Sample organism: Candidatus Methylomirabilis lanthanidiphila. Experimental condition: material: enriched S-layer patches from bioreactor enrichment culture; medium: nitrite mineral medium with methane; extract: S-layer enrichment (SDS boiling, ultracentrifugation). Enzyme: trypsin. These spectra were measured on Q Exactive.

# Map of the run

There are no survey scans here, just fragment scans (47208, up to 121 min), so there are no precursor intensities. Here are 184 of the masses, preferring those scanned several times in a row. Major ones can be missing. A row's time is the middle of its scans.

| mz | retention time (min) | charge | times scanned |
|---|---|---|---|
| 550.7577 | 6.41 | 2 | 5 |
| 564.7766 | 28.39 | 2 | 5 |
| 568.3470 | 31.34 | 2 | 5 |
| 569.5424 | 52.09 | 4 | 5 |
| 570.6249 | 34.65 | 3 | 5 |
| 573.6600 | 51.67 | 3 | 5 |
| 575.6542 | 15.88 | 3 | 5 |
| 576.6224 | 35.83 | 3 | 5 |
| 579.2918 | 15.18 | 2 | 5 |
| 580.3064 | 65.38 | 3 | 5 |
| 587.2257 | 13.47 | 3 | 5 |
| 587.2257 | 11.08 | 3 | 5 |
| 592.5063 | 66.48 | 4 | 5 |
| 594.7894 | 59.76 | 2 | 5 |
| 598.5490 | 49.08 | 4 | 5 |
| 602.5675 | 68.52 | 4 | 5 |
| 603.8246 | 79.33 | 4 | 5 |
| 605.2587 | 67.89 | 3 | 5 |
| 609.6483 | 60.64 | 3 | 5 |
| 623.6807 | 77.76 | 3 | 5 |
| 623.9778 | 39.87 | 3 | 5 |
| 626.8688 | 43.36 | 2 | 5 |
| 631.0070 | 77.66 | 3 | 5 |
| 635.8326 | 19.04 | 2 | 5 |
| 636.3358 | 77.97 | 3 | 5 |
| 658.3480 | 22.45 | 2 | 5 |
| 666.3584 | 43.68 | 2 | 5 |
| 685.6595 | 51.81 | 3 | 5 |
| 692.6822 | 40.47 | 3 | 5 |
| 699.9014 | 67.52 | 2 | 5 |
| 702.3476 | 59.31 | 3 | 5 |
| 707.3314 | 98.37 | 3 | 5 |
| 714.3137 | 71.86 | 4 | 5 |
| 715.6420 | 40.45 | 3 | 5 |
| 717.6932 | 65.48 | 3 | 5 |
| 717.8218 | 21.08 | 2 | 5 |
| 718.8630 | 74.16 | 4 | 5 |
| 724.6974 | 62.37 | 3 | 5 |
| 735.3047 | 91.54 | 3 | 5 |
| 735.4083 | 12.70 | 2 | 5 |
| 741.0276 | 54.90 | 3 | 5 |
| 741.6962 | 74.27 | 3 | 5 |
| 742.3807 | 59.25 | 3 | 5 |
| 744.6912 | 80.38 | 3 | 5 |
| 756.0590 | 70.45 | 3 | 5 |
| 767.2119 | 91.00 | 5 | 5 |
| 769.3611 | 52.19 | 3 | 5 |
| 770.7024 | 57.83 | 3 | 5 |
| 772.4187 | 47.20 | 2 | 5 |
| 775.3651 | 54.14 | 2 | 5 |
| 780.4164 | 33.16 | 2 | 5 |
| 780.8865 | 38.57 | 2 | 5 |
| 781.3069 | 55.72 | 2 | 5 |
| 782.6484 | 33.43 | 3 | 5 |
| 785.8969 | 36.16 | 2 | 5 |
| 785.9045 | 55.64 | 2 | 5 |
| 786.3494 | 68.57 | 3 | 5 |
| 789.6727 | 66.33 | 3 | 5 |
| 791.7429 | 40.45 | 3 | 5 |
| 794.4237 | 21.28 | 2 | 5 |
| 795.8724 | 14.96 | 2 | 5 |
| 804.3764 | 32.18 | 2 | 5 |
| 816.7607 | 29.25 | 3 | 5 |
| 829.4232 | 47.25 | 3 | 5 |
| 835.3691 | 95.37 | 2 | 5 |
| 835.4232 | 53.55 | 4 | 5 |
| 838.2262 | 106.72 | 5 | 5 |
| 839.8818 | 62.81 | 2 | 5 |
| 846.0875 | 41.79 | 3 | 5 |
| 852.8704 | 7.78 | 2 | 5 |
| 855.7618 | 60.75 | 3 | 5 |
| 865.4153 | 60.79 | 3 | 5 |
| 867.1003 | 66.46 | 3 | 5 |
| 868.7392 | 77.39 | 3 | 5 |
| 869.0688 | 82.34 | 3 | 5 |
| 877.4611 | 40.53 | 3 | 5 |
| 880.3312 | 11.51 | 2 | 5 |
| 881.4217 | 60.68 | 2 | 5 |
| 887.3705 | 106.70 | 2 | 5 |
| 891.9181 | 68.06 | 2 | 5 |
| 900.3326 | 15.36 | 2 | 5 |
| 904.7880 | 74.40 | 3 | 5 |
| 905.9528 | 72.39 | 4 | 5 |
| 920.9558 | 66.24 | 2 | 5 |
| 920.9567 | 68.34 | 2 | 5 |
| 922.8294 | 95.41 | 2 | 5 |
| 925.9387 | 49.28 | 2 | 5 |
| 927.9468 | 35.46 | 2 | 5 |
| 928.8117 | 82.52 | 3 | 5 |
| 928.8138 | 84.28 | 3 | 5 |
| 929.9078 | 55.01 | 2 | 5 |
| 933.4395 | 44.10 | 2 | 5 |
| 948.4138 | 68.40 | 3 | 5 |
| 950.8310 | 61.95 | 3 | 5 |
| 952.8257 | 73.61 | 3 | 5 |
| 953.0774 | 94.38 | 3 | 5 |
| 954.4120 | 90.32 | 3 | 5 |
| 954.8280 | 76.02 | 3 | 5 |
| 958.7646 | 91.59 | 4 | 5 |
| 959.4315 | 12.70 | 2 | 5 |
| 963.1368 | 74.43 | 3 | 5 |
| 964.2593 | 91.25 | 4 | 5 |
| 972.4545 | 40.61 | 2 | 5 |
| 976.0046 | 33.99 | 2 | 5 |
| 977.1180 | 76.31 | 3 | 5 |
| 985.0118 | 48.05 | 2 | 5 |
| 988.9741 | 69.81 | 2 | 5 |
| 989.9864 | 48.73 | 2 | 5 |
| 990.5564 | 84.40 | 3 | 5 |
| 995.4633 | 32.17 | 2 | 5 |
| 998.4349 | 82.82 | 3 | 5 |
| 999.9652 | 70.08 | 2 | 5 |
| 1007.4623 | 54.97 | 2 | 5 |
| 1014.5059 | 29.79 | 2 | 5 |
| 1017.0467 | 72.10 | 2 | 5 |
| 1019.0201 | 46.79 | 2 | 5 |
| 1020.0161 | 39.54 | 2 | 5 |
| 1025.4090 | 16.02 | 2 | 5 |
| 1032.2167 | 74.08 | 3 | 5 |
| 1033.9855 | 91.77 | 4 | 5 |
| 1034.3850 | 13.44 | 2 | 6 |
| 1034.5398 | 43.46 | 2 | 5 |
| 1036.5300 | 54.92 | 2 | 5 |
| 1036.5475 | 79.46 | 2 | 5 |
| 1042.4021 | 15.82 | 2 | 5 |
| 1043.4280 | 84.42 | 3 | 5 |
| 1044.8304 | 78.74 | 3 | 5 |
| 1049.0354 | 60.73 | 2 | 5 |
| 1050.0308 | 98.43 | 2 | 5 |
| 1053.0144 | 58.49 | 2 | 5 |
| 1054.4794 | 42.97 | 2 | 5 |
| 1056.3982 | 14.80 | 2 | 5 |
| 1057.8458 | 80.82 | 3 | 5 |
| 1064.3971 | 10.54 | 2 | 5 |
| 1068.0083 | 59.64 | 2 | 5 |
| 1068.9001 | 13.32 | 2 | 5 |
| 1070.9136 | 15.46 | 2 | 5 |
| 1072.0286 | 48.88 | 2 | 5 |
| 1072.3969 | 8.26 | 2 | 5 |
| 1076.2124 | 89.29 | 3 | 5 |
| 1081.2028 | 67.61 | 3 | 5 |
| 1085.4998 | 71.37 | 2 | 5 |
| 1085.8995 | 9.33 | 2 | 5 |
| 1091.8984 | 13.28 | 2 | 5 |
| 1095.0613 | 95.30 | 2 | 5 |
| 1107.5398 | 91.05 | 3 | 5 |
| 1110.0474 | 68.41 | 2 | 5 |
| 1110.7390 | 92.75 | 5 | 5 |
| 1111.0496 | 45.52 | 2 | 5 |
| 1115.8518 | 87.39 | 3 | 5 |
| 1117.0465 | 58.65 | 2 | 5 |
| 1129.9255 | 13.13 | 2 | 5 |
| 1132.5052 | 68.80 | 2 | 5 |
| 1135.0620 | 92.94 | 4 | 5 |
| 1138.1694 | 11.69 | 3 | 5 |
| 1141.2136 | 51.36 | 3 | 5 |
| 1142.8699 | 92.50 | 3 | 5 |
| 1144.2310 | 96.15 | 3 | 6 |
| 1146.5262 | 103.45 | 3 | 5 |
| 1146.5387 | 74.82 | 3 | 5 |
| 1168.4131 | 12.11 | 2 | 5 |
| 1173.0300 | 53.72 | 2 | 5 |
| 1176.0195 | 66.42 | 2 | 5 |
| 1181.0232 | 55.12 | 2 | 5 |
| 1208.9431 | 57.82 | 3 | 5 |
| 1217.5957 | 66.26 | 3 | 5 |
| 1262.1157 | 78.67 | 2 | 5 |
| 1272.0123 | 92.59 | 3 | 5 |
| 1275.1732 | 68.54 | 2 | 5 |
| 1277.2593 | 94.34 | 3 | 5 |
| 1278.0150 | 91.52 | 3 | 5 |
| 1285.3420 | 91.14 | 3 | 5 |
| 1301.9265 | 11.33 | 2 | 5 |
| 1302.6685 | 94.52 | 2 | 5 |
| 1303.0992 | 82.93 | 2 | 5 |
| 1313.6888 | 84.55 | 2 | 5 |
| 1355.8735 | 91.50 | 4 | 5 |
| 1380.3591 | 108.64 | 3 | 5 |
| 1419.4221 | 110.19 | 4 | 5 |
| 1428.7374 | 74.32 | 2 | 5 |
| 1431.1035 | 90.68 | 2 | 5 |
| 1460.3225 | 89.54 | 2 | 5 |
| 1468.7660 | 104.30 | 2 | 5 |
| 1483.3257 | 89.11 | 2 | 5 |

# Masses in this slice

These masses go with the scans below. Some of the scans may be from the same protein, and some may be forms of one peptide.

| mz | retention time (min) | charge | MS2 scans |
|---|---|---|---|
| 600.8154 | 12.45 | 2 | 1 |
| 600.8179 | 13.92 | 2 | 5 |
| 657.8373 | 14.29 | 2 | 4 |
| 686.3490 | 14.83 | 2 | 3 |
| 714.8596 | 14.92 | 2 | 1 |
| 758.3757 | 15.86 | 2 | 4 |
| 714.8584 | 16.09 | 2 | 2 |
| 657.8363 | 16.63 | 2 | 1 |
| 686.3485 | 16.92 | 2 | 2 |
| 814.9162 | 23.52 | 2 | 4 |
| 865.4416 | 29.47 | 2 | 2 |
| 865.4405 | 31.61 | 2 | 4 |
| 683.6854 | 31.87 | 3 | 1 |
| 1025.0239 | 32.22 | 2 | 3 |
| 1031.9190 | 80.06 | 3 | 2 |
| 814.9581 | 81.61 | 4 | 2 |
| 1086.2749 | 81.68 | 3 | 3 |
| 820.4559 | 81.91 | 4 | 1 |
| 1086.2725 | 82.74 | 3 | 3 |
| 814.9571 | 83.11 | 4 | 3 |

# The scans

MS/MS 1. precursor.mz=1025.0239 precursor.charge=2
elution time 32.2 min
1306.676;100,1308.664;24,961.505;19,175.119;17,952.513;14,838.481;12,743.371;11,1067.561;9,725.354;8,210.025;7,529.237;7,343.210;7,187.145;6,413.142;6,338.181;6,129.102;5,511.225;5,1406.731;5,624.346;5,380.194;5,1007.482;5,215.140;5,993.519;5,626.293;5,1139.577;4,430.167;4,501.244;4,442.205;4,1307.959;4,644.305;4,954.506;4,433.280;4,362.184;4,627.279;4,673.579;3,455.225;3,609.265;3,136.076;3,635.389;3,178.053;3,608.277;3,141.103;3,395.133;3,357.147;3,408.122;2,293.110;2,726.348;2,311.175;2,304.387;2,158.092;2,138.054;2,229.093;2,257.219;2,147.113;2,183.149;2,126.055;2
Labelled peaks: y(1) at 175.119 | y(2) at 338.181 | y(5) at 624.346 | y(7) at 838.481 | y(8) at 952.513 | y(9) at 1067.561 | y(12) at 1306.676 | b(2) at 215.140 | b(8) at 644.305 | b(9) at 743.371 | y(1)-NH3 at 158.092 | b(6)-H2O at 455.225 | b(8)-H2O at 626.293 | b(8)-NH3 at 627.279 | b(9)-H2O at 725.354 | b(9)-NH3 at 726.348 | a(2) at 187.145 | internal GGN at 229.093 | Imm-Y at 136.076
Possible sequences:
* TLSGGGGNVPAADNTLGTKYR | 90%

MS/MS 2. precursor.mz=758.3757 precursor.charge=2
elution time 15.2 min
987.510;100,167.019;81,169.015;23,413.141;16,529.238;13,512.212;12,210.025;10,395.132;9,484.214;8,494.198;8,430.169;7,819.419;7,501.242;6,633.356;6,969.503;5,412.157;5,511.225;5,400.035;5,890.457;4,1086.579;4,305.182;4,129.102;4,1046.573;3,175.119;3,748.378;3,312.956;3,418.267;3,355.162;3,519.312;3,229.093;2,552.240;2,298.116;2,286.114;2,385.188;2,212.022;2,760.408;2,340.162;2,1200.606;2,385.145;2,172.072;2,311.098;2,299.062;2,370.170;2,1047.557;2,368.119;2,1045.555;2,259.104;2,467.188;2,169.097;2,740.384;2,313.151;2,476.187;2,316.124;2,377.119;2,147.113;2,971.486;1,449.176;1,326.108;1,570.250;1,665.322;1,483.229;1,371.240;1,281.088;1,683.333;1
Labelled peaks: y(1) at 147.113 | y(3) at 305.182 | y(4) at 418.267 | y(5) at 519.312 | y(6) at 633.356 | y(7) at 748.378 | y(8) at 819.419 | y(9) at 890.457 | y(10) at 987.510 | y(11) at 1086.579 | y(12) at 1200.606 | b(4) at 259.104 | b(5) at 316.124 | b(6) at 430.169 | b(7) at 529.238 | y(1)-H2O at 129.102 | y(10)-H2O at 969.503 | b(5)-H2O at 298.116 | b(6)-H2O at 412.157 | b(6)-NH3 at 413.141 | b(7)-H2O at 511.225 | b(7)-NH3 at 512.212 | a(7) at 501.242 | internal PA at 169.097 | internal GN at 172.072 | internal GGN at 229.093 | internal GGGN at 286.114 | internal PAAD at 355.162 | internal PAADNT at 570.250
Possible sequences:
* SGGGGNVPAADNTLGTK | 99%

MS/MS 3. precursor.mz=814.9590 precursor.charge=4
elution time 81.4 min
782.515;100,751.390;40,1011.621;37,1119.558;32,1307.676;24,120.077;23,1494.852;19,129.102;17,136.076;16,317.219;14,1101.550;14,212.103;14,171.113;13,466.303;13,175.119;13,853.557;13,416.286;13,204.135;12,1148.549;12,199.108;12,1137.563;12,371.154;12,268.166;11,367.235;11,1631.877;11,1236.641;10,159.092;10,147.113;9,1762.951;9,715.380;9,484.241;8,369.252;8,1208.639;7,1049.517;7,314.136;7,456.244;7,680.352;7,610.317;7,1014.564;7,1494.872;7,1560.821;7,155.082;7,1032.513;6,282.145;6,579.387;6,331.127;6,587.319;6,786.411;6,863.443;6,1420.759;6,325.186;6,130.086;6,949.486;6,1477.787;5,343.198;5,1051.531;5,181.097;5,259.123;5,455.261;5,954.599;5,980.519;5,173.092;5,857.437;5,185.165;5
Labelled peaks: y(1) at 147.113 | y(2) at 204.135 | y(3) at 317.219 | y(4) at 416.286 | y(8) at 782.515 | y(9) at 853.557 | y(10) at 954.599 | y(11) at 1011.621 | y(16) at 1494.852 | b(6) at 680.352 | b(7) at 751.390 | b(9) at 949.486 | b(11) at 1137.563 | b(12) at 1236.641 | b(13) at 1307.676 | b(14) at 1420.759 | b(15) at 1477.787 | b(18) at 1762.951 | y(1)-H2O at 129.102 | y(1)-NH3 at 130.086 | b(11)-H2O at 1119.558 | b(16)-H2O at 1560.821 | a(12) at 1208.639 | internal PG at 155.082 | internal VA at 171.113 | internal TA at 173.092 | internal PT-H2O at 181.097 | internal PT at 199.108 | internal VAP at 268.166 | internal PTD at 314.136 | internal GVAP at 325.186 | internal ALGT at 343.198 | internal PGLV at 367.235 | internal GLVV at 369.252 | internal PTDG at 371.154 | internal PGLVV at 466.303 | internal PTDGI at 484.241 | internal PGLVVI at 579.387 | Imm-Y at 136.076
Possible sequences:
* YRFGGVAPTTSVALGTALPTDGIGTAPGLVVIGK | 99%

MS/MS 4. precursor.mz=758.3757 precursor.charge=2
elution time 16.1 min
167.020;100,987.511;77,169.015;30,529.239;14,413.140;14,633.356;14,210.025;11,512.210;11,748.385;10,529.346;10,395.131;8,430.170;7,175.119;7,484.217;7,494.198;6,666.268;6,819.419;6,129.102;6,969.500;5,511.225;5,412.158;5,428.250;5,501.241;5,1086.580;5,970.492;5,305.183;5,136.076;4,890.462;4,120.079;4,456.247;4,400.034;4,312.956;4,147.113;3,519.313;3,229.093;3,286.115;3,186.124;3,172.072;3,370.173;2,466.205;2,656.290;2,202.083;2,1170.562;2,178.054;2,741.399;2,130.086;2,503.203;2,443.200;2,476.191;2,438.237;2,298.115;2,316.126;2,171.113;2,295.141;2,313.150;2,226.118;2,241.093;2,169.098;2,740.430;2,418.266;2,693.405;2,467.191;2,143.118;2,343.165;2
Same precursor as scan 2. The peaks in common include scan 2's y(4), y(5), y(6), y(7), y(8), y(9), y(10) and y(11).
Labelled peaks: y(1) at 147.113 | y(3) at 305.183 | y(4) at 418.266 | y(5) at 519.313 | y(6) at 633.356 | y(7) at 748.385 | y(8) at 819.419 | y(9) at 890.462 | y(10) at 987.511 | y(11) at 1086.580 | b(3) at 202.083 | b(5) at 316.126 | b(6) at 430.170 | b(7) at 529.239 | y(1)-H2O at 129.102 | y(1)-NH3 at 130.086 | y(10)-H2O at 969.500 | y(10)-NH3 at 970.492 | b(4)-H2O at 241.093 | b(5)-H2O at 298.115 | b(6)-H2O at 412.158 | b(6)-NH3 at 413.140 | b(7)-H2O at 511.225 | b(7)-NH3 at 512.210 | a(7) at 501.241 | internal LG-CO at 143.118 | internal PA at 169.098 | internal LG at 171.113 | internal GN at 172.072 | internal GGN at 229.093 | internal GGGN at 286.115
Possible sequences:
* SGGGGNVPAADNTLGTK | 99%

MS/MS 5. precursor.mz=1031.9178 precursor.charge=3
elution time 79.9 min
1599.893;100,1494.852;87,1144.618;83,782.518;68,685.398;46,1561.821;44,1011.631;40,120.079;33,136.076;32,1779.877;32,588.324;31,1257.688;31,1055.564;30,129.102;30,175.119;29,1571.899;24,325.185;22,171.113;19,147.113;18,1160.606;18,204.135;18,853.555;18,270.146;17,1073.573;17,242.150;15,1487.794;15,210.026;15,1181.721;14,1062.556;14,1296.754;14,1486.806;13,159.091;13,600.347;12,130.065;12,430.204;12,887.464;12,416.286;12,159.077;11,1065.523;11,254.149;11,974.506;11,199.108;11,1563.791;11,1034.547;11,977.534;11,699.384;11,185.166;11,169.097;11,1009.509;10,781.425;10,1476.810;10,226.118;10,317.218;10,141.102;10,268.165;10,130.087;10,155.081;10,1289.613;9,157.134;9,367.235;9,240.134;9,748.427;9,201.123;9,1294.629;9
Against scan 3, this peptide measures about 163.08 Da lighter. The peaks in common include that scan's y(1), y(2), y(3), y(4), y(8), y(9), y(11) and y(16). Shifted by that mass: scan 3's b(7) to 588.324 (b(6) here), b(11) to 974.506 (b(10) here), b(12) to 1073.573 (b(11) here), b(13) to 1144.618 (b(12) here), b(14) to 1257.688 (b(13) here).
Labelled peaks: y(1) at 147.113 | y(2) at 204.135 | y(3) at 317.218 | y(4) at 416.286 | y(8) at 782.518 | y(9) at 853.555 | y(11) at 1011.631 | y(13) at 1181.721 | y(14) at 1296.754 | y(16) at 1494.852 | b(6) at 588.324 | b(9) at 887.464 | b(10) at 974.506 | b(11) at 1073.573 | b(12) at 1144.618 | b(13) at 1257.688 | b(16) at 1486.806 | b(17) at 1599.893 | y(1)-H2O at 129.102 | y(1)-NH3 at 130.087 | b(11)-H2O at 1055.564 | b(15)-H2O²⁺ at 699.384 | a(17) at 1571.899 | internal AP-CO at 141.102 | internal PG at 155.081 | internal GT at 159.077 | internal AP at 169.097 | internal VA at 171.113 | internal PT at 199.108 | internal APG at 226.118 | internal ALG at 242.150 | internal VAP at 268.165 | internal APT at 270.146 | internal GVAP at 325.185 | internal PGLV at 367.235 | Imm-F at 120.079
Possible sequences:
* RFGGVAPTTSVALGTALPTDGIGTAPGLVVIGK | 99%

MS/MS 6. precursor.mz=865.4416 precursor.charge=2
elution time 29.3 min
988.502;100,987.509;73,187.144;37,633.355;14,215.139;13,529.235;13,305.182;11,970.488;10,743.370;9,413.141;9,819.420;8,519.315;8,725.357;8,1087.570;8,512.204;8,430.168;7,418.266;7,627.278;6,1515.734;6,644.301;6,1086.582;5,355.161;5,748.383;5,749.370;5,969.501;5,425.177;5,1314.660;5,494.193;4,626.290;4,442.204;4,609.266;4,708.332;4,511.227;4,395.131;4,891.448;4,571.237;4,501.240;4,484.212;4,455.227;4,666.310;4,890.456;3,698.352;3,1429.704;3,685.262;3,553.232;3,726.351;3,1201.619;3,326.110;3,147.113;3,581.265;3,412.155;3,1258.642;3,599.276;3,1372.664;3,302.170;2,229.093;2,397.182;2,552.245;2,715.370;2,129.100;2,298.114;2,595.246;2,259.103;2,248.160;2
Against scan 2, the neutral mass is about 214.13 Da heavier. The peaks in common include scan 2's y(4), y(5), y(6), y(7), y(8), y(9), y(10) and y(11). Moved by the same mass: scan 2's b(6) to 644.301 (b(8) here), b(7) to 743.370 (b(9) here).
Labelled peaks: y(1) at 147.113 | y(2) at 248.160 | y(3) at 305.182 | y(4) at 418.266 | y(5) at 519.315 | y(6) at 633.355 | y(7) at 748.383 | y(8) at 819.420 | y(9) at 890.456 | y(10) at 987.509 | y(11) at 1086.582 | y(14) at 1314.660 | y(17) at 1515.734 | b(2) at 215.139 | b(3) at 302.170 | b(8) at 644.301 | b(9) at 743.370 | y(10)-H2O at 969.501 | y(10)-NH3 at 970.488 | y(17)-H2O²⁺ at 749.370 | b(6)-H2O at 455.227 | b(8)-H2O at 626.290 | b(8)-NH3 at 627.278 | b(9)-H2O at 725.357 | a(2) at 187.144 | a(9) at 715.370 | internal GGN at 229.093 | internal SGGG at 259.103 | internal PAAD at 355.161
Possible sequences:
* TLSGGGGNVPAADNTLGTK | 99%

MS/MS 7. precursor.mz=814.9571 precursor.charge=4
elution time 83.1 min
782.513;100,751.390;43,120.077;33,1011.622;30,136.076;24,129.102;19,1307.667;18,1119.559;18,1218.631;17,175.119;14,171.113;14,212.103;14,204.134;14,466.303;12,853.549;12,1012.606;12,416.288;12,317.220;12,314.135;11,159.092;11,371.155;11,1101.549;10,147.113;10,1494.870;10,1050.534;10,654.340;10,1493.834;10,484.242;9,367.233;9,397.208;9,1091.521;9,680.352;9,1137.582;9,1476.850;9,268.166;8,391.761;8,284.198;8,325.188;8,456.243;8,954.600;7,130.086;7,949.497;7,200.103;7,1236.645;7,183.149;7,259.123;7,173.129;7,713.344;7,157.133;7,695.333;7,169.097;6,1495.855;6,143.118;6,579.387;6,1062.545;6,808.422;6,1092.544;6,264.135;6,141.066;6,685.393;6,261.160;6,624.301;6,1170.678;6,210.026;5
Same precursor as scan 3, but 2 min later. The peaks in common include that scan's y(2), y(3), y(4), y(8), y(9), y(10), y(11) and y(16).
Labelled peaks: y(1) at 147.113 | y(2) at 204.134 | y(3) at 317.220 | y(4) at 416.288 | y(8) at 782.513 | y(8)²⁺ at 391.761 | y(9) at 853.549 | y(10) at 954.600 | y(11) at 1011.622 | y(16) at 1494.870 | b(6) at 680.352 | b(7) at 751.390 | b(9) at 949.497 | b(10) at 1050.534 | b(11) at 1137.582 | b(12) at 1236.645 | b(13) at 1307.667 | b(13)²⁺ at 654.340 | y(1)-H2O at 129.102 | y(1)-NH3 at 130.086 | y(16)-H2O at 1476.850 | b(11)-H2O at 1119.559 | b(12)-H2O at 1218.631 | internal VA-CO at 143.118 | internal AP at 169.097 | internal VA at 171.113 | internal VAP at 268.166 | internal VAL at 284.198 | internal PTD at 314.135 | internal GVAP at 325.188 | internal PGLV at 367.233 | internal PTDG at 371.155 | internal PGLVV at 466.303 | internal PTDGI at 484.242 | internal PGLVVI at 579.387 | Imm-Y at 136.076
Possible sequences:
* YRFGGVAPTTSVALGTALPTDGIGTAPGLVVIGK | 90%

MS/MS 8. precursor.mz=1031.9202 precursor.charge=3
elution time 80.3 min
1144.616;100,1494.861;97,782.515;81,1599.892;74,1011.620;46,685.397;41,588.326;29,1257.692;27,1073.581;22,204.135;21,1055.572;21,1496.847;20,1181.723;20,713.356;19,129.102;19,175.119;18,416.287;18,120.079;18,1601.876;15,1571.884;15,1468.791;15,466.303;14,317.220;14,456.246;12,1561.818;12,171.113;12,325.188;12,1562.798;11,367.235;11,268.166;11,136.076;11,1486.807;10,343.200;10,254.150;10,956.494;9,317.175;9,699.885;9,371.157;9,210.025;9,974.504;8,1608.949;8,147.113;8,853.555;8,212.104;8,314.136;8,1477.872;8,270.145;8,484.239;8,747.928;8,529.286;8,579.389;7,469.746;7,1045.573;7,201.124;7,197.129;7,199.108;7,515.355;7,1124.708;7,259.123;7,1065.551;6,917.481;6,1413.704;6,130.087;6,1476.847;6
The same precursor as scan 5 and at about the same time. Recurring here: that scan's y(2), y(3), y(4), y(8), y(9), y(11), y(13) and y(16).
Labelled peaks: y(1) at 147.113 | y(2) at 204.135 | y(3) at 317.220 | y(4) at 416.287 | y(5) at 515.355 | y(8) at 782.515 | y(9) at 853.555 | y(11) at 1011.620 | y(12) at 1124.708 | y(13) at 1181.723 | y(16) at 1494.861 | y(16)²⁺ at 747.928 | b(6) at 588.326 | b(10) at 974.504 | b(11) at 1073.581 | b(12) at 1144.616 | b(13) at 1257.692 | b(16) at 1486.807 | b(17) at 1599.892 | y(1)-H2O at 129.102 | y(1)-NH3 at 130.087 | y(16)-H2O at 1476.847 | b(10)-H2O at 956.494 | b(11)-H2O at 1055.572 | b(15)-NH3²⁺ at 699.885 | b(16)-H2O at 1468.791 | a(11) at 1045.573 | a(17) at 1571.884 | internal VA at 171.113 | internal PT at 199.108 | internal VAP at 268.166 | internal APT at 270.145 | internal PTD at 314.136 | internal GVAP at 325.188 | internal ALGT at 343.200 | internal PGLV at 367.235 | internal PTDG at 371.157 | internal PGLVV at 466.303 | internal PTDGI at 484.239 | internal PGLVVI at 579.389 | Imm-F at 120.079
Possible sequences:
* RFGGVAPTTSVALGTALPTDGIGTAPGLVVIGK | 99%

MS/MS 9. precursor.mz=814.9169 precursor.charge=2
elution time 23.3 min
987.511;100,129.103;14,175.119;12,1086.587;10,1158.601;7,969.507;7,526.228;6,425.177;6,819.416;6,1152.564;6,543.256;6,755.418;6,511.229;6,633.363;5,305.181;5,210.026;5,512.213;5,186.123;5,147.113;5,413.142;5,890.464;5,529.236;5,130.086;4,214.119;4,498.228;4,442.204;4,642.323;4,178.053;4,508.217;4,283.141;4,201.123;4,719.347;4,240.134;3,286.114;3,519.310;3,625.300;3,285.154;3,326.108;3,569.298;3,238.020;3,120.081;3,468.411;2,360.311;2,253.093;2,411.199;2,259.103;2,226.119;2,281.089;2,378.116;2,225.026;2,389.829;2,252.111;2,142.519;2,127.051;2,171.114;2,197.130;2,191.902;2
Against scan 6, this peptide measures about 101.05 Da lighter. Shared peaks include scan 6's y(1), y(3), y(5), y(6), y(8), y(9), y(10) and y(11). Shifted by that mass: that scan's b(3) to 201.123 (b(2) here), b(8) to 543.256 (b(7) here), b(9) to 642.323 (b(8) here).
Labelled peaks: y(1) at 147.113 | y(3) at 305.181 | y(5) at 519.310 | y(6) at 633.363 | y(8) at 819.416 | y(9) at 890.464 | y(10) at 987.511 | y(11) at 1086.587 | b(2) at 201.123 | b(7) at 543.256 | b(8) at 642.323 | y(1)-H2O at 129.103 | y(1)-NH3 at 130.086 | y(10)-H2O at 969.507 | b(3)-H2O at 240.134 | b(6)-H2O at 411.199 | b(7)-NH3 at 526.228 | b(8)-NH3 at 625.300 | internal LG at 171.114 | internal NV-CO at 186.123 | internal VP at 197.130 | internal NV at 214.119 | internal SGGG at 259.103 | internal GGGN at 286.114
Possible sequences:
* LSGGGGNVPAADNTLGTK | 99%

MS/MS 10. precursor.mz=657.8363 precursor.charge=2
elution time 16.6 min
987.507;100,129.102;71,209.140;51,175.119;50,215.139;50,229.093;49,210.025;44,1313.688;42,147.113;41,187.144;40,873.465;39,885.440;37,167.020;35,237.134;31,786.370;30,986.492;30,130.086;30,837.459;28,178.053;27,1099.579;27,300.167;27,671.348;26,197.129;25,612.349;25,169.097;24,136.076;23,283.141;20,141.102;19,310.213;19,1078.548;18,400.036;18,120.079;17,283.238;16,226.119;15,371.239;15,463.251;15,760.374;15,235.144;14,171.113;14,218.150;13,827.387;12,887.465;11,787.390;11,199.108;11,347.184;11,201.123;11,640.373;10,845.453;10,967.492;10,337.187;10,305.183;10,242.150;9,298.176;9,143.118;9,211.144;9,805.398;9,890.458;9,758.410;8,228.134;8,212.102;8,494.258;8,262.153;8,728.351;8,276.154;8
Against scan 2, this peptide measures about 201.08 Da lighter. The peaks in common include that scan's y(1), y(3), y(9) and y(10). Moved by the same mass: that scan's b(6) to 229.093 (b(3) here).
Labelled peaks: y(1) at 147.113 | y(3) at 305.183 | y(9) at 890.458 | y(10) at 987.507 | y(10)²⁺ at 494.258 | b(3) at 229.093 | y(1)-H2O at 129.102 | y(1)-NH3 at 130.086
Possible sequences:
* GGNVPAADNTLGTK | 80%
* another sequence or form | 20%

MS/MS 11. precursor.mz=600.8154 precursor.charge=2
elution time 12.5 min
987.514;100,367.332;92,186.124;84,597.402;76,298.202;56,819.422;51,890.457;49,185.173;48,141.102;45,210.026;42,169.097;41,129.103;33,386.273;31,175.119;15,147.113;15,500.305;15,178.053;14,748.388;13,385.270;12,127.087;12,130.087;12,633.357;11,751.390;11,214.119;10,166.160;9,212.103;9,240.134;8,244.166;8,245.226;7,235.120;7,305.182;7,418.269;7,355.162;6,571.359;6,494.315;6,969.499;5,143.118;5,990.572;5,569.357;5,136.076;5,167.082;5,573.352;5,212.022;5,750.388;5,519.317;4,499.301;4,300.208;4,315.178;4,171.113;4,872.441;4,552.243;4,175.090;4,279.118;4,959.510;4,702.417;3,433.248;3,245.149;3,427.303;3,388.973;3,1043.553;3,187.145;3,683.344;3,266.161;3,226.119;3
Relative to scan 2, the neutral mass is about 315.12 Da lighter. The peaks in common include scan 2's y(3), y(4), y(5), y(6), y(7), y(8), y(9) and y(10). Moved by the same mass: that scan's b(7) to 214.119 (b(2) here).
Labelled peaks: y(1) at 147.113 | y(3) at 305.182 | y(4) at 418.269 | y(5) at 519.317 | y(6) at 633.357 | y(7) at 748.388 | y(8) at 819.422 | y(9) at 890.457 | y(10) at 987.514 | b(2) at 214.119 | y(1)-H2O at 129.103 | y(1)-NH3 at 130.087 | y(9)-H2O at 872.441 | y(10)-H2O at 969.499 | a(2) at 186.124 | internal PAA at 240.134 | internal PAAD at 355.162
Possible sequences:
* NVPAADNTLGTK | 99%

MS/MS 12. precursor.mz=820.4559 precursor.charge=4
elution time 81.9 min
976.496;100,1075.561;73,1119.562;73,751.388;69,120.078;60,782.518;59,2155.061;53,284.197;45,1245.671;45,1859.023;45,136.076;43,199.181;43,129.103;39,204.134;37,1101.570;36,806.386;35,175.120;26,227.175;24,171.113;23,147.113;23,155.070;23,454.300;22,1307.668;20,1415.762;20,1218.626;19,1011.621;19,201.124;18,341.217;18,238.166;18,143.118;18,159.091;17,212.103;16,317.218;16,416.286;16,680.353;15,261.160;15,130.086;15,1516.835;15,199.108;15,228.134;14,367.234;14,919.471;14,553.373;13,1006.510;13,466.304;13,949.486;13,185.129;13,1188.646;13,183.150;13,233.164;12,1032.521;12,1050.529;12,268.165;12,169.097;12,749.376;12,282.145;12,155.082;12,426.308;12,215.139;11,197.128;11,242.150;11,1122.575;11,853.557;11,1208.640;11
Labelled peaks: y(1) at 147.113 | y(2) at 204.134 | y(3) at 317.218 | y(4) at 416.286 | y(8) at 782.518 | y(9) at 853.557 | y(11) at 1011.621 | y(16) at 1516.835 | y(20) at 1859.023 | b(6) at 680.353 | b(7) at 751.388 | b(9) at 949.486 | b(10) at 1050.529 | b(13) at 1307.668 | b(22) at 2155.061 | y(1)-H2O at 129.103 | y(1)-NH3 at 130.086 | b(10)-H2O at 1032.521 | b(11)-H2O at 1119.562 | b(12)-H2O at 1218.626 | internal VA-CO at 143.118 | internal PG at 155.082 | internal AP at 169.097 | internal VA at 171.113 | internal AL at 185.129 | internal PT at 199.108 | internal GVA at 228.134 | internal ALG at 242.150 | internal VAP at 268.165 | internal VAL at 284.197 | internal VALG at 341.217 | internal PGLV at 367.234 | internal PGLVV at 466.304 | Imm-F at 120.078 | Imm-Y at 136.076
Possible sequences:
* YRFGGVAPTTSVALGTALPTDGIGTAPGLVVIGK, carrying a sodium ion in place of a proton (+21.982 Da) at an undetermined site | 40%
* another sequence or form | 60%

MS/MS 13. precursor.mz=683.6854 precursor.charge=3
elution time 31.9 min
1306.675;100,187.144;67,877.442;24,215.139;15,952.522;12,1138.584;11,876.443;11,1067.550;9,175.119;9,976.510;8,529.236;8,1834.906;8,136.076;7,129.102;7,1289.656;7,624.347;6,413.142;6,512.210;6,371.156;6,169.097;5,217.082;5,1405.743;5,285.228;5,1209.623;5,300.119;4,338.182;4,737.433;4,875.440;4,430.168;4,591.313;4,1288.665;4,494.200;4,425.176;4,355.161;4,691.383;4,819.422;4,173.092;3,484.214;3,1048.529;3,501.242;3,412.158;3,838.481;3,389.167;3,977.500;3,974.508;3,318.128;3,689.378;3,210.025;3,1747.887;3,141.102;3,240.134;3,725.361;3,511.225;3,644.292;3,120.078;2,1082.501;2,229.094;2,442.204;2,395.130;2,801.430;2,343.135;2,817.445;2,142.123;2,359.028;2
Same neutral mass as scan 1, at another charge and at about the same time. Recurring here: scan 1's b(2), y(1), y(2), y(5), y(7), y(8), y(9) and y(12).
Labelled peaks: y(1) at 175.119 | y(2) at 338.182 | y(5) at 624.347 | y(6) at 737.433 | y(7) at 838.481 | y(8) at 952.522 | y(9) at 1067.550 | y(10) at 1138.584 | y(11) at 1209.623 | y(12) at 1306.675 | y(13) at 1405.743 | y(18) at 1747.887 | y(19) at 1834.906 | y(20)²⁺ at 974.508 | b(2) at 215.139 | y(12)-H2O at 1288.665 | y(12)-NH3 at 1289.656 | b(9)-H2O at 725.361 | a(2) at 187.144 | internal PA-CO at 141.102 | internal PA at 169.097 | internal GGN at 229.094 | internal PAA at 240.134 | internal PAAD at 355.161 | Imm-Y at 136.076
Possible sequences:
* TLSGGGGNVPAADNTLGTKYR | 99%

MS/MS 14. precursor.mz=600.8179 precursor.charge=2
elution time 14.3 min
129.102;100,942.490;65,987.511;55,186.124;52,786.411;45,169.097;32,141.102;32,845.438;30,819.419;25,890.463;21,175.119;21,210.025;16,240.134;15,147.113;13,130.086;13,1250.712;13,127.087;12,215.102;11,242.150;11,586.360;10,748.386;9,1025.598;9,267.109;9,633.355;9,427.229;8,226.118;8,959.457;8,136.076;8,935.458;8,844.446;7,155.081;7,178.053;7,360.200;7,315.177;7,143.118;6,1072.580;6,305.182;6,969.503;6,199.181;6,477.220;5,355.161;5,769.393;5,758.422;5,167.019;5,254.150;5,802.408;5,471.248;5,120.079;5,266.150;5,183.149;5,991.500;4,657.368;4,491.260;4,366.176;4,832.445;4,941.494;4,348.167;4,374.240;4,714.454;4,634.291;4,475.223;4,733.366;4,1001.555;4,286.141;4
Same precursor as scan 11, but 2 min later. Shared peaks include scan 11's y(1), y(3), y(6), y(7), y(8), y(9) and y(10).
Labelled peaks: y(1) at 147.113 | y(3) at 305.182 | y(6) at 633.355 | y(7) at 748.386 | y(8) at 819.419 | y(9) at 890.463 | y(10) at 987.511 | y(1)-H2O at 129.102 | y(1)-NH3 at 130.086 | y(10)-H2O at 969.503 | b(10)-H2O at 935.458 | a(2) at 186.124 | internal PAA at 240.134 | internal PAAD at 355.161
Possible sequences:
* NVPAADNTLGTK | 99%

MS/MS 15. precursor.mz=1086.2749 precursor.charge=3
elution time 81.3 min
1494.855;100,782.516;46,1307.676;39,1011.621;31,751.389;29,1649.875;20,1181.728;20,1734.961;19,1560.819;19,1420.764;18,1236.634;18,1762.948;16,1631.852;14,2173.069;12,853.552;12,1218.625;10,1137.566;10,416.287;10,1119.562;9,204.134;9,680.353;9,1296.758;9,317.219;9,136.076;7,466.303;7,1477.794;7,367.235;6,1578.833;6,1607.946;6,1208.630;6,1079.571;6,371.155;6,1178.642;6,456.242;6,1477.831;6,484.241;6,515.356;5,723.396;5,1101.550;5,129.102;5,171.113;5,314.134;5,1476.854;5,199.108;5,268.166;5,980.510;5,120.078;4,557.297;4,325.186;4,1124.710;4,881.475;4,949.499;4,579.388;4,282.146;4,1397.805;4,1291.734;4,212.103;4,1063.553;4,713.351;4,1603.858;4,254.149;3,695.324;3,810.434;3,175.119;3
Same neutral mass as scan 7, at another charge, but 2 min earlier. The peaks in common include scan 7's b(13), y(2), y(3), y(4), y(8), y(9), y(11) and y(16).
Labelled peaks: y(2) at 204.134 | y(3) at 317.219 | y(4) at 416.287 | y(5) at 515.356 | y(8) at 782.516 | y(9) at 853.552 | y(11) at 1011.621 | y(12) at 1124.710 | y(13) at 1181.728 | y(14) at 1296.758 | y(15) at 1397.805 | y(16) at 1494.855 | y(17) at 1607.946 | b(6) at 680.353 | b(7) at 751.389 | b(9) at 949.499 | b(11) at 1137.566 | b(12) at 1236.634 | b(13) at 1307.676 | b(14) at 1420.764 | b(15) at 1477.794 | b(16) at 1578.833 | b(17) at 1649.875 | b(18) at 1762.948 | y(1)-H2O at 129.102 | y(16)-H2O at 1476.854 | y(16)-NH3 at 1477.831 | b(11)-H2O at 1119.562 | b(12)-H2O at 1218.625 | b(16)-H2O at 1560.819 | b(17)-H2O at 1631.852 | a(7) at 723.396 | a(18) at 1734.961 | internal VA at 171.113 | internal PT at 199.108 | internal VAP at 268.166 | internal PTD at 314.134 | internal GVAP at 325.186 | internal PGLV at 367.235 | internal PTDG at 371.155 | internal PGLVV at 466.303 | internal PTDGI at 484.241 | internal PTTSVA at 557.297 | internal PGLVVI at 579.388 | Imm-Y at 136.076
Possible sequences:
* YRFGGVAPTTSVALGTALPTDGIGTAPGLVVIGK | 99%

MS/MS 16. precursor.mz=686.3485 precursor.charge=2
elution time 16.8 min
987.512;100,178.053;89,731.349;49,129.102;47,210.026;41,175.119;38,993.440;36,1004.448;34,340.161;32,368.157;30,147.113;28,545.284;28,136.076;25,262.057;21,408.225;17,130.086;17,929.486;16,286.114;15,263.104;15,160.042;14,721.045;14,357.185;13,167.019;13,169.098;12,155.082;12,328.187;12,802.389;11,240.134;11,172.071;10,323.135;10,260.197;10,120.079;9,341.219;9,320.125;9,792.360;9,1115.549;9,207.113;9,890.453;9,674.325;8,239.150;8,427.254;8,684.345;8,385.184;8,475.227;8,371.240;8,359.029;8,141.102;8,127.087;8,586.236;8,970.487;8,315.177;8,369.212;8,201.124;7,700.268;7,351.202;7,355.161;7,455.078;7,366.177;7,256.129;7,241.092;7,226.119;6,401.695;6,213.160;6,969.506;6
Against scan 2, this peptide measures about 144.05 Da lighter. The peaks in common include scan 2's y(1), y(9) and y(10). Shifted by that mass: that scan's b(5) to 172.071 (b(3) here), b(6) to 286.114 (b(4) here), b(7) to 385.184 (b(5) here).
Labelled peaks: y(1) at 147.113 | y(9) at 890.453 | y(10) at 987.512 | b(3) at 172.071 | b(4) at 286.114 | b(5) at 385.184 | y(1)-H2O at 129.102 | y(1)-NH3 at 130.086 | y(7)-NH3 at 731.349 | y(7)-NH3²⁺ at 366.177 | y(8)-NH3 at 802.389 | y(8)-NH3²⁺ at 401.695 | y(10)-H2O at 969.506 | y(10)-NH3 at 970.487 | b(5)-NH3 at 368.157 | a(5) at 357.185 | internal PAA at 240.134 | internal PAAD at 355.161
Possible sequences:
* GGGNVPAADNTLGTK | 90%

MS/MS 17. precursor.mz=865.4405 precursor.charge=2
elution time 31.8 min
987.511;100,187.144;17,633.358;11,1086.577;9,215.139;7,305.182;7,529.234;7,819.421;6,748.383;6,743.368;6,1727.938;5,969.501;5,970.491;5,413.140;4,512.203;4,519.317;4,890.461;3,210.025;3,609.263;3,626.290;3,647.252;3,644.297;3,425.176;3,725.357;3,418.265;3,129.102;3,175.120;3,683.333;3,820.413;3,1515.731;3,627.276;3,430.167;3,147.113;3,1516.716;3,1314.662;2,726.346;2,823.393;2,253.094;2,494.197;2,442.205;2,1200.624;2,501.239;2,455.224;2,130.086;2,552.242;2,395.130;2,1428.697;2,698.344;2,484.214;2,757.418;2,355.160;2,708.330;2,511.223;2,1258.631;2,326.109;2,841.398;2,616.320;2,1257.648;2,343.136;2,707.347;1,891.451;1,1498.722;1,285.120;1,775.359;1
Same precursor as scan 6, but 2 min later. The peaks in common include that scan's y(6), y(7), y(8), y(9), y(10), y(11), y(14) and y(17).
Labelled peaks: y(1) at 147.113 | y(3) at 305.182 | y(4) at 418.265 | y(5) at 519.317 | y(6) at 633.358 | y(7) at 748.383 | y(8) at 819.421 | y(9) at 890.461 | y(10) at 987.511 | y(11) at 1086.577 | y(12) at 1200.624 | y(13) at 1257.648 | y(14) at 1314.662 | y(16) at 1428.697 | y(17) at 1515.731 | b(2) at 215.139 | b(8) at 644.297 | b(9) at 743.368 | y(1)-H2O at 129.102 | y(1)-NH3 at 130.086 | y(10)-H2O at 969.501 | y(10)-NH3 at 970.491 | y(17)-NH3 at 1498.722 | b(6)-H2O at 455.224 | b(8)-H2O at 626.290 | b(8)-NH3 at 627.276 | b(9)-H2O at 725.357 | b(9)-NH3 at 726.346 | b(10)-NH3 at 823.393 | a(2) at 187.144 | internal PAAD at 355.160
Possible sequences:
* TLSGGGGNVPAADNTLGTK | 99%

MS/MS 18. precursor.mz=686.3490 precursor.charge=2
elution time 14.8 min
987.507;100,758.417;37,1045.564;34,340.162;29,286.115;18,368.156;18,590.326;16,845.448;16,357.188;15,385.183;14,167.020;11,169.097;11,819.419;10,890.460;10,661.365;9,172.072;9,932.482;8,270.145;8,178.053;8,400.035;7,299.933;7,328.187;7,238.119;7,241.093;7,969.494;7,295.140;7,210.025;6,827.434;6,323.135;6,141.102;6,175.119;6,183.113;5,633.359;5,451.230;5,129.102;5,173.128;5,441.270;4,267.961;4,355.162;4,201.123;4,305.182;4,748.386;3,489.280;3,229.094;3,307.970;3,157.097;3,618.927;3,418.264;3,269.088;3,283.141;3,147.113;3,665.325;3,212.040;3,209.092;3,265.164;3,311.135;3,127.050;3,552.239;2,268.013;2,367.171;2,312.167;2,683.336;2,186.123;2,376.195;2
Same precursor as scan 16, but 2 min earlier. The peaks in common include that scan's b(3), b(4), b(5), y(1), y(9) and y(10).
Labelled peaks: y(1) at 147.113 | y(3) at 305.182 | y(4) at 418.264 | y(6) at 633.359 | y(7) at 748.386 | y(8) at 819.419 | y(9) at 890.460 | y(10) at 987.507 | b(3) at 172.072 | b(4) at 286.115 | b(5) at 385.183 | y(1)-H2O at 129.102 | y(10)-H2O at 969.494 | b(4)-NH3 at 269.088 | b(5)-H2O at 367.171 | b(5)-NH3 at 368.156 | a(5) at 357.188 | internal GGN at 229.094 | internal PAAD at 355.162
Possible sequences:
* GGGNVPAADNTLGTK | 99%

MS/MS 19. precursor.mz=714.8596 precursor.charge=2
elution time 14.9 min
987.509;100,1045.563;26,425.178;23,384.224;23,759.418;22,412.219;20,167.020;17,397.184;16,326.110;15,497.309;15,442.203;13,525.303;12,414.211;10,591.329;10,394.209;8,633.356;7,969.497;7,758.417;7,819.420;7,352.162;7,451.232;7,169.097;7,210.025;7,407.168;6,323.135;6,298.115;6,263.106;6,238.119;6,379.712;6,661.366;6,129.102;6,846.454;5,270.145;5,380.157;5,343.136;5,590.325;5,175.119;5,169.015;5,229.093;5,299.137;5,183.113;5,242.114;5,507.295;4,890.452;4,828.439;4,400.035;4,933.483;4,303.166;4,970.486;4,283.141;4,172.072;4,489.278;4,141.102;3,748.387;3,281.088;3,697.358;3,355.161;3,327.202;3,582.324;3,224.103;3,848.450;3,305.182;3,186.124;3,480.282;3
Against scan 18, this peptide measures about 57.02 Da heavier. Recurring here: that scan's b(3), y(3), y(6), y(7), y(8), y(9) and y(10). Shifted by that mass: scan 18's b(4) to 343.136 (b(5) here), b(5) to 442.203 (b(6) here).
Labelled peaks: y(3) at 305.182 | y(6) at 633.356 | y(7) at 748.387 | y(8) at 819.420 | y(9) at 890.452 | y(10) at 987.509 | b(3) at 172.072 | b(4) at 229.093 | b(5) at 343.136 | b(6) at 442.203 | y(1)-H2O at 129.102 | y(10)-H2O at 969.497 | y(10)-NH3 at 970.486 | b(5)-NH3 at 326.110 | b(6)-NH3 at 425.178 | a(6) at 414.211 | internal PAAD at 355.161
Possible sequences:
* GGGGNVPAADNTLGTK | 99%

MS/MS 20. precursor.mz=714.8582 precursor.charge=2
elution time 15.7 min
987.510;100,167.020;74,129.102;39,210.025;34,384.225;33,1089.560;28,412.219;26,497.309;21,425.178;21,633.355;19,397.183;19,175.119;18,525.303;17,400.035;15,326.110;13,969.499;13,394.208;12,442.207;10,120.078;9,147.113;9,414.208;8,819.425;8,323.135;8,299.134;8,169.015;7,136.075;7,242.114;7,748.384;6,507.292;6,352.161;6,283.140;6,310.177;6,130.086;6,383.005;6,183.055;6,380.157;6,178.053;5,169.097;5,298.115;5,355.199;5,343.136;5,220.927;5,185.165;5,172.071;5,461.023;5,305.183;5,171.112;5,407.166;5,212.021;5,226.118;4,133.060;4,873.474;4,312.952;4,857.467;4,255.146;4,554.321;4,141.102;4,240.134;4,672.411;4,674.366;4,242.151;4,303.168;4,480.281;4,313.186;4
Same precursor as scan 19. Shared peaks include that scan's b(3), b(5), b(6), y(3), y(6), y(7), y(8) and y(10).
Labelled peaks: y(1) at 147.113 | y(3) at 305.183 | y(6) at 633.355 | y(7) at 748.384 | y(8) at 819.425 | y(10) at 987.510 | b(3) at 172.071 | b(5) at 343.136 | b(6) at 442.207 | y(1)-H2O at 129.102 | y(1)-NH3 at 130.086 | y(10)-H2O at 969.499 | b(5)-NH3 at 326.110 | b(6)-NH3 at 425.178 | a(6) at 414.208 | internal PAA at 240.134
Possible sequences:
* GGGGNVPAADNTLGTK | 99%

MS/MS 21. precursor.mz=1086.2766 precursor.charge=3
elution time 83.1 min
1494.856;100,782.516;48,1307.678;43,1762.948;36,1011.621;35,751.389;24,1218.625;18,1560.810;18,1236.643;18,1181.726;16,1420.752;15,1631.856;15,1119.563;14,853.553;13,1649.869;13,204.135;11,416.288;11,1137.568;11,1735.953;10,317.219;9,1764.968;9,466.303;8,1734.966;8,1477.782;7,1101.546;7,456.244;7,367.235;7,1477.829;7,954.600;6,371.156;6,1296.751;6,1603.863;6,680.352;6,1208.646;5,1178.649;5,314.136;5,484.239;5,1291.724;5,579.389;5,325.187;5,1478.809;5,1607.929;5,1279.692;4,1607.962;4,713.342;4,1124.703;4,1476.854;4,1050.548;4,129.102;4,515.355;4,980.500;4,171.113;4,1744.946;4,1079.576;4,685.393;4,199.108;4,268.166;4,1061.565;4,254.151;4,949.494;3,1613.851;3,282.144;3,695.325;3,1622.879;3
Same neutral mass as scan 3, in a different charge state, but 2 min later. Recurring here: that scan's y(2), y(3), y(4), y(8), y(9), y(10), y(11) and y(16).
Labelled peaks: y(2) at 204.135 | y(3) at 317.219 | y(4) at 416.288 | y(5) at 515.355 | y(8) at 782.516 | y(9) at 853.553 | y(10) at 954.600 | y(11) at 1011.621 | y(12) at 1124.703 | y(13) at 1181.726 | y(14) at 1296.751 | y(16) at 1494.856 | y(17) at 1607.929 | b(6) at 680.352 | b(7) at 751.389 | b(9) at 949.494 | b(10) at 1050.548 | b(11) at 1137.568 | b(12) at 1236.643 | b(13) at 1307.678 | b(14) at 1420.752 | b(15) at 1477.782 | b(17) at 1649.869 | b(18) at 1762.948 | y(1)-H2O at 129.102 | y(16)-H2O at 1476.854 | y(16)-NH3 at 1477.829 | b(11)-H2O at 1119.563 | b(12)-H2O at 1218.625 | b(16)-H2O at 1560.810 | b(17)-H2O at 1631.856 | b(18)-H2O at 1744.946 | a(12) at 1208.646 | a(18) at 1734.966 | internal VA at 171.113 | internal PT at 199.108 | internal VAP at 268.166 | internal PTD at 314.136 | internal GVAP at 325.187 | internal PGLV at 367.235 | internal PTDG at 371.156 | internal PGLVV at 466.303 | internal PTDGI at 484.239 | internal PGLVVI at 579.389
Possible sequences:
* YRFGGVAPTTSVALGTALPTDGIGTAPGLVVIGK | 99%

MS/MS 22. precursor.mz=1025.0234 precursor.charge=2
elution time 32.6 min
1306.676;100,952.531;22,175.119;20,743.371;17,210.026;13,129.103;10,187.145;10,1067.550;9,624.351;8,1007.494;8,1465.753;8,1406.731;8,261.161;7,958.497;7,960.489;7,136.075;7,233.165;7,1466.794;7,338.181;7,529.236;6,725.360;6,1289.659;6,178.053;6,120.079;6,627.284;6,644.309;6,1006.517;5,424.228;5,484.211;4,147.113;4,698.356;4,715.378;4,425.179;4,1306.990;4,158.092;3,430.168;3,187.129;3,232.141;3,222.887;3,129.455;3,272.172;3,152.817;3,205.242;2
The same precursor as scan 1 and at about the same time. The peaks in common include that scan's b(8), b(9), y(1), y(2), y(5), y(8), y(9) and y(12).
Labelled peaks: y(1) at 175.119 | y(2) at 338.181 | y(5) at 624.351 | y(8) at 952.531 | y(9) at 1067.550 | y(12) at 1306.676 | b(8) at 644.309 | b(9) at 743.371 | y(1)-NH3 at 158.092 | y(12)-NH3 at 1289.659 | b(8)-NH3 at 627.284 | b(9)-H2O at 725.360 | a(2) at 187.145 | a(9) at 715.378 | Imm-Y at 136.075
Possible sequences:
* TLSGGGGNVPAADNTLGTKYR | 90%

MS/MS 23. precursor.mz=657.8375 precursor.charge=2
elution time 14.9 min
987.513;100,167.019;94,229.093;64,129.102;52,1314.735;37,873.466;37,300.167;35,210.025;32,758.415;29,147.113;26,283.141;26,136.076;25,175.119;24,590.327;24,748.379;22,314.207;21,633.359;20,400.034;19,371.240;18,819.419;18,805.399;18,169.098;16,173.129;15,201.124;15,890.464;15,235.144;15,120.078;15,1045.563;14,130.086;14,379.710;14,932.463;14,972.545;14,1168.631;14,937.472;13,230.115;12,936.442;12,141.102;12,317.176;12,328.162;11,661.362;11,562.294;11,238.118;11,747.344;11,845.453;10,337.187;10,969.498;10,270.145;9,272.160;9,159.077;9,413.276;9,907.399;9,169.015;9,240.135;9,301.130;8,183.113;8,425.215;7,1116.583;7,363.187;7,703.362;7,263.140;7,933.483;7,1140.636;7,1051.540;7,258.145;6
Compared with scan 16, the neutral mass is about 57.02 Da lighter. Shared peaks include that scan's y(1), y(9) and y(10). Moved by the same mass: that scan's b(4) to 229.093 (b(3) here), b(5) to 328.162 (b(4) here).
Labelled peaks: y(1) at 147.113 | y(6) at 633.359 | y(7) at 748.379 | y(8) at 819.419 | y(9) at 890.464 | y(10) at 987.513 | b(3) at 229.093 | b(4) at 328.162 | b(5) at 425.215 | y(1)-H2O at 129.102 | y(1)-NH3 at 130.086 | y(10)-H2O at 969.498 | a(4) at 300.167 | internal PAA at 240.135 | internal TLG at 272.160
Possible sequences:
* GGNVPAADNTLGTK | 99%

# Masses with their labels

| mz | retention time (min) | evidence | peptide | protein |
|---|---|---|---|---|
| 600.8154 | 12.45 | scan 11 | NVPAADNTLGTK | IPTL-CTERM protein sorting domain-containing protein (A0A564ZIL9) |
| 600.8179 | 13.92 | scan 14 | NVPAADNTLGTK | IPTL-CTERM protein sorting domain-containing protein (A0A564ZIL9) |
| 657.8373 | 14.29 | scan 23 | GGNVPAADNTLGTK | IPTL-CTERM protein sorting domain-containing protein (A0A564ZIL9) |
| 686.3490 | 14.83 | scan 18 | GGGNVPAADNTLGTK | IPTL-CTERM protein sorting domain-containing protein (A0A564ZIL9) |
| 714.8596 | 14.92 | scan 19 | GGGGNVPAADNTLGTK | IPTL-CTERM protein sorting domain-containing protein (A0A564ZIL9) |
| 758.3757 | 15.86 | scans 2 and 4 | SGGGGNVPAADNTLGTK | IPTL-CTERM protein sorting domain-containing protein (A0A564ZIL9) |
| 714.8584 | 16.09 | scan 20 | GGGGNVPAADNTLGTK | IPTL-CTERM protein sorting domain-containing protein (A0A564ZIL9) |
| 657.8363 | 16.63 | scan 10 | GGNVPAADNTLGTK (uncertain) | IPTL-CTERM protein sorting domain-containing protein (A0A564ZIL9), if the peptide is right |
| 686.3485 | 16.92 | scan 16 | GGGNVPAADNTLGTK | IPTL-CTERM protein sorting domain-containing protein (A0A564ZIL9) |
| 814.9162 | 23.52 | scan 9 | LSGGGGNVPAADNTLGTK | IPTL-CTERM protein sorting domain-containing protein (A0A564ZIL9) |
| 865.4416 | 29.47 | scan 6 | TLSGGGGNVPAADNTLGTK | IPTL-CTERM protein sorting domain-containing protein (A0A564ZIL9) |
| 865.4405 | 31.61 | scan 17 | TLSGGGGNVPAADNTLGTK | IPTL-CTERM protein sorting domain-containing protein (A0A564ZIL9) |
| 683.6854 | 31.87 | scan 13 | TLSGGGGNVPAADNTLGTKYR | IPTL-CTERM protein sorting domain-containing protein (A0A564ZIL9) |
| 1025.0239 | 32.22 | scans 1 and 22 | TLSGGGGNVPAADNTLGTKYR | IPTL-CTERM protein sorting domain-containing protein (A0A564ZIL9) |
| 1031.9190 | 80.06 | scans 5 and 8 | RFGGVAPTTSVALGTALPTDGIGTAPGLVVIGK | IPTL-CTERM protein sorting domain-containing protein (A0A564ZIL9) |
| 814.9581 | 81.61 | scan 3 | YRFGGVAPTTSVALGTALPTDGIGTAPGLVVIGK | IPTL-CTERM protein sorting domain-containing protein (A0A564ZIL9) |
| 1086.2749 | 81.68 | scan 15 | YRFGGVAPTTSVALGTALPTDGIGTAPGLVVIGK | IPTL-CTERM protein sorting domain-containing protein (A0A564ZIL9) |
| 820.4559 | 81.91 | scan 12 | YRFGGVAPTTSVALGTALPTDGIGTAPGLVVIGK + a sodium ion in place of a proton (+21.982 Da) (site open) (only a guess) | IPTL-CTERM protein sorting domain-containing protein (A0A564ZIL9), if the peptide is right |
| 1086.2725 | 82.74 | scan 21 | YRFGGVAPTTSVALGTALPTDGIGTAPGLVVIGK | IPTL-CTERM protein sorting domain-containing protein (A0A564ZIL9) |
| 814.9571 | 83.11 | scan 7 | YRFGGVAPTTSVALGTALPTDGIGTAPGLVVIGK | IPTL-CTERM protein sorting domain-containing protein (A0A564ZIL9) |

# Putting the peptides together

- Scans 1, 2, 3, 4, 5, 6, 7, 8, 9, 11, 13, 14, 15, 16, 17, 18, 19, 20, 21, 22 and 23: 10 peptides of IPTL-CTERM protein sorting domain-containing protein (MELA_00855, A0A564ZIL9). These scans cover residues 153-205 of its 316 residues. Scans 10 and 12 may belong here too.